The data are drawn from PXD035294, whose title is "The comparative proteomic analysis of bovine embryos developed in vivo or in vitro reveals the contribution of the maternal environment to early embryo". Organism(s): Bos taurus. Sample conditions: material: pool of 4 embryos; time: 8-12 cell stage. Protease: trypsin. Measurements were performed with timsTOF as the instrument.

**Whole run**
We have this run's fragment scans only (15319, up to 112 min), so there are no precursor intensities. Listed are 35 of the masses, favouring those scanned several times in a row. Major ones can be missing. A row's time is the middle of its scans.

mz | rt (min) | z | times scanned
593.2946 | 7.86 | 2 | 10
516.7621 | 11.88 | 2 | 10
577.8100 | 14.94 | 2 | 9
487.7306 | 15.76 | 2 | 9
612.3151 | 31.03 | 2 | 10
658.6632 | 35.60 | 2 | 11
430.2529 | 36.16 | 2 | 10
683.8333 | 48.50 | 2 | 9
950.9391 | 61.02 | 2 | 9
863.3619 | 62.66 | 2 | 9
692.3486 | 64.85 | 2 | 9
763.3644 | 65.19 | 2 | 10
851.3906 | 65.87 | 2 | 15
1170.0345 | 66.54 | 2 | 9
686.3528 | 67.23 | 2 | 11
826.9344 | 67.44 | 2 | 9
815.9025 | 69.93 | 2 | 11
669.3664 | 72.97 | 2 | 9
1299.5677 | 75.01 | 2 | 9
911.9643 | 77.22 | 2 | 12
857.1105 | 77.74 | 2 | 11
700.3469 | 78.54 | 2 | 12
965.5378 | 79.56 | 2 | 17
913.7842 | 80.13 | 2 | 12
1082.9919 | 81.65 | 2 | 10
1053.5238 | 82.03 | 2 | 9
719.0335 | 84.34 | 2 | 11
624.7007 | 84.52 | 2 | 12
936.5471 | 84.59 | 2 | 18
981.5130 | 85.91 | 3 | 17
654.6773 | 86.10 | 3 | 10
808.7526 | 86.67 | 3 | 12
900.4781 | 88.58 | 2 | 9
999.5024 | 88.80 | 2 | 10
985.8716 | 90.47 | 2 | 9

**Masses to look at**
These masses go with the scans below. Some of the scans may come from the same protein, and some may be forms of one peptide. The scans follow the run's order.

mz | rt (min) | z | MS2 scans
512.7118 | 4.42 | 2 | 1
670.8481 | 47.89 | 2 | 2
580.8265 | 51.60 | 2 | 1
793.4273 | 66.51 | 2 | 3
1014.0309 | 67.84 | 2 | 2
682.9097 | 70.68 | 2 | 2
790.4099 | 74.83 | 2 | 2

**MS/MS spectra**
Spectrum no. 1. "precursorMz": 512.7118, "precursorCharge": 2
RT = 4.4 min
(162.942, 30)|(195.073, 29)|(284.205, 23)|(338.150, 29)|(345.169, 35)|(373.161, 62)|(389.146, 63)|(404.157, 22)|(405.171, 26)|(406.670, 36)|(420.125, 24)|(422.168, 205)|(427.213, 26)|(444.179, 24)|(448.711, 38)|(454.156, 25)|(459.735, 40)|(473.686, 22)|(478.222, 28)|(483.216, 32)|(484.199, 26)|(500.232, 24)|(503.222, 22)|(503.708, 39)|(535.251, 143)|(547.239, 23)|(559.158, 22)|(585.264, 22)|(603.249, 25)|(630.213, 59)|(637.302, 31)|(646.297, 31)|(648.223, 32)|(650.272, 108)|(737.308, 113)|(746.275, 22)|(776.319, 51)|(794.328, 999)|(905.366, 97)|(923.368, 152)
Candidate: TEGSDLC[Carbamidomethyl]DK (99%)
Identified fragments: internal-DLC[Carbamidomethyl] = 389.146, y3-H2O = 404.157, y3 = 422.168, precursor-H2O++ = 503.708, y4 = 535.251, y5 = 650.272, y6 = 737.308, y7-H2O = 776.319, y7 = 794.328, y8-H2O = 905.366, y8 = 923.368

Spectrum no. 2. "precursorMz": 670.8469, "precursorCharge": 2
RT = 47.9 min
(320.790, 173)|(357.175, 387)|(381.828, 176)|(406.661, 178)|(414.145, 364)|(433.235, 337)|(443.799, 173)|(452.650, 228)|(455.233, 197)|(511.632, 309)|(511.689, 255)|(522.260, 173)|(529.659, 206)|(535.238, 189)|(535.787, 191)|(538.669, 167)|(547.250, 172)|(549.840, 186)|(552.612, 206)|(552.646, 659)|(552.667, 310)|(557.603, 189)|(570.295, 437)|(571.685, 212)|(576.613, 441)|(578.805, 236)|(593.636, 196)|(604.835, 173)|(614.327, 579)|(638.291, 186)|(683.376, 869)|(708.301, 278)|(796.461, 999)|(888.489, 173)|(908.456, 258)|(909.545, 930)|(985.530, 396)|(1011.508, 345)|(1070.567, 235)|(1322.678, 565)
Candidate: [Acetyl]-AASC[Carbamidomethyl]ILLHTGQK (99%)
Identified fragments: b4-H2O = 414.145, y4 = 433.235, y5 = 570.295, y10++ = 578.805, y11++ = 614.327, y6 = 683.376, y7 = 796.461, b8 = 908.456, y8 = 909.545

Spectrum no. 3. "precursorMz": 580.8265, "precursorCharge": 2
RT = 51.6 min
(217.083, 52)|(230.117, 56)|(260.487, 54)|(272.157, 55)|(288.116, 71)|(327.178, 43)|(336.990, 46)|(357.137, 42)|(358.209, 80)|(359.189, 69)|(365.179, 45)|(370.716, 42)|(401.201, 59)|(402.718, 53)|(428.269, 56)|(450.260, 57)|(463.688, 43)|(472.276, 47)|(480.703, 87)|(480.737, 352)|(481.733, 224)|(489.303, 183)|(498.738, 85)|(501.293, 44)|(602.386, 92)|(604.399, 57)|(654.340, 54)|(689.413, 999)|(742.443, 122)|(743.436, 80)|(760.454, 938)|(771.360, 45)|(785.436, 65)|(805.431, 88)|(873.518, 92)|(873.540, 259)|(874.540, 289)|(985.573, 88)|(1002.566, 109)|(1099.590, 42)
Candidate: ASELASLIQTK (99%)
Identified fragments: internal-LAS = 272.157, b3 = 288.116, y3-H2O = 358.209, y3-NH3 = 359.189, b4 = 401.201, y8-H2O++ = 428.269, y4-NH3 = 472.276, y4 = 489.303, y5 = 602.386, b7-H2O = 654.340, y6 = 689.413, y7-H2O = 742.443, y7-NH3 = 743.436, y7 = 760.454, b8 = 785.436, y8 = 873.540, y8 13C = 874.540, y9-NH3 = 985.573, y9 = 1002.566

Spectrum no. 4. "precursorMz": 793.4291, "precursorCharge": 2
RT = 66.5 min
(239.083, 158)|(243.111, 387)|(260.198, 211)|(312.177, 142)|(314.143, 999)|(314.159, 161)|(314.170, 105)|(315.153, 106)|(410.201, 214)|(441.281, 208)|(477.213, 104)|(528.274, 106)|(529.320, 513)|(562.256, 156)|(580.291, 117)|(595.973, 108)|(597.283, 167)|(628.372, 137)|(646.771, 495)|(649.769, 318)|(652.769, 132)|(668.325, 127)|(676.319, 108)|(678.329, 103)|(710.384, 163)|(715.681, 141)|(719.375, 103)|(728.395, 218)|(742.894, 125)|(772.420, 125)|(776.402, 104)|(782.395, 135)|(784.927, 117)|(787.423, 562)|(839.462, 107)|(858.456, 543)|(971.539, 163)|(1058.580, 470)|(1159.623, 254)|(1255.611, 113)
Candidate: NQALTSLAQEAQALK (99%)
Identified fragments: b2 = 243.111, y2 = 260.198, b3 = 314.143, b4-NH3 = 410.201, y4-H2O = 441.281, b5 = 528.274, b6-H2O = 597.283, b7-H2O = 710.384, b7 = 728.395, b8-NH3 = 782.395, precursor-NH3++ = 784.927, y7 = 787.423, y8 = 858.456, y9 = 971.539, y10 = 1058.580, y11 = 1159.623, b12 = 1255.611

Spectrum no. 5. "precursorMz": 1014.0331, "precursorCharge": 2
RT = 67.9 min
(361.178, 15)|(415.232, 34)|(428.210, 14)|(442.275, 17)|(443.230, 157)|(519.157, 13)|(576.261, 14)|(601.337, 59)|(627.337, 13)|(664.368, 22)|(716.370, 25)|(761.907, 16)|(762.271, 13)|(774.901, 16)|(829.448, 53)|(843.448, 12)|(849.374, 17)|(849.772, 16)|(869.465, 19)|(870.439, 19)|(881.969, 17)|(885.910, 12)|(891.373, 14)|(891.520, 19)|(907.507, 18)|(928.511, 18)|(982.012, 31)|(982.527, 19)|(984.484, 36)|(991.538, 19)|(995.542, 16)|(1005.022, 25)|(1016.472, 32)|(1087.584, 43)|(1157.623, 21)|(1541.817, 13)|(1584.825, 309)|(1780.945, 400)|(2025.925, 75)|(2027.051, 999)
Candidate: M[Oxidation]VPVPQTTAGTVLDGVNVGR (90%)
Identified fragments: a4 = 415.232, internal-PQTT = 428.210, b4 = 443.230, y6 = 601.337, y7 = 716.370, y8 = 829.448, b8 = 870.439, y18-H2O++ = 881.969, y9 = 928.511, precursor-H2O++ = 1005.022, y12 = 1157.623, y16 = 1584.825, y18 = 1780.945, precursor = 2027.051

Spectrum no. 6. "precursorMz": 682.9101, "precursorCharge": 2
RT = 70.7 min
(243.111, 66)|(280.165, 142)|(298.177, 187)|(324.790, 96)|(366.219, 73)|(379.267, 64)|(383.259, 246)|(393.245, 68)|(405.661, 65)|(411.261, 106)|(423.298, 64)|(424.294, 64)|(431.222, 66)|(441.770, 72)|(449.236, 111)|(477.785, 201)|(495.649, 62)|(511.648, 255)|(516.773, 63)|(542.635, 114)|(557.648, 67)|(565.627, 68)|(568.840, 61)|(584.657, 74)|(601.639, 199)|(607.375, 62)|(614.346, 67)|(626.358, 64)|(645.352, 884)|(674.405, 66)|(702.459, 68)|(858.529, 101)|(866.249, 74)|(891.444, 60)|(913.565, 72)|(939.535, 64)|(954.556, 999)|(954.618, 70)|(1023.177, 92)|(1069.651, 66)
Candidate: LPSIPLVPVSSQK (90%)
Identified fragments: b3-H2O = 280.165, b3 = 298.177, b4 = 411.261, internal-IPLV = 423.298, y4-H2O = 431.222, y4 = 449.236, y9++ = 477.785, y11-H2O++ = 568.840, y6 = 645.352, precursor-NH3++ = 674.405, b7-H2O = 702.459, y9 = 954.556

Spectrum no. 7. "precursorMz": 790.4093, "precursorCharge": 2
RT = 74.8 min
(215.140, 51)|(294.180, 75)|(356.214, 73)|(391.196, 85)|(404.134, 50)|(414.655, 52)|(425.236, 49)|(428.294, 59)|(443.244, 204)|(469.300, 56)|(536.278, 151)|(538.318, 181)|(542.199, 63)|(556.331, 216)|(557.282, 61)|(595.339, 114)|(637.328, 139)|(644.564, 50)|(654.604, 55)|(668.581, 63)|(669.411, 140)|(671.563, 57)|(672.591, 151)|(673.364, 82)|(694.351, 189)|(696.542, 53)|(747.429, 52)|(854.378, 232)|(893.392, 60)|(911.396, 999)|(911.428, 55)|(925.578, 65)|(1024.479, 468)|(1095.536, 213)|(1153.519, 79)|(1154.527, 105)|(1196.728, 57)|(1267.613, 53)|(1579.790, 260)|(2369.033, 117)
Candidate: LSLLELGC[Carbamidomethyl]GTGANFK (99%)
Identified fragments: y2 = 294.180, internal-LLE = 356.214, y3-NH3 = 391.196, internal-SLLE = 443.244, internal-LLEL = 469.300, y5 = 536.278, b5-H2O = 538.318, b5 = 556.331, y6 = 637.328, b6 = 669.411, y7 = 694.351, y8 = 854.378, y9-H2O = 893.392, y9 = 911.396, y10 = 1024.479, y11 = 1153.519, y11 13C = 1154.527

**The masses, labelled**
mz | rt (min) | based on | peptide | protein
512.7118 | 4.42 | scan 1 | TEGSDLC[Carbamidomethyl]DK | RPN1
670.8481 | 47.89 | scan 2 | [Acetyl]-AASC[Carbamidomethyl]ILLHTGQK | AKR1A1
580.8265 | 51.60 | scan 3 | ASELASLIQTK | SVIL
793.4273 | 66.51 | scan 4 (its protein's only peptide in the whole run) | NQALTSLAQEAQALK | HOOK2 (rests on one peptide)
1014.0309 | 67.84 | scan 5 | M[Oxidation]VPVPQTTAGTVLDGVNVGR | SVIL
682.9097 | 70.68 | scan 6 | LPSIPLVPVSSQK | TOMM34
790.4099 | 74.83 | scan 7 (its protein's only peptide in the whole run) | LSLLELGC[Carbamidomethyl]GTGANFK | TMT1A (rests on one peptide)

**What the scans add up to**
- Scans 3 and 5: 2 peptides of Supervillin (SVIL, O46385). These scans cover residues 1476-1486 and 1695-1714 of its 2194 residues.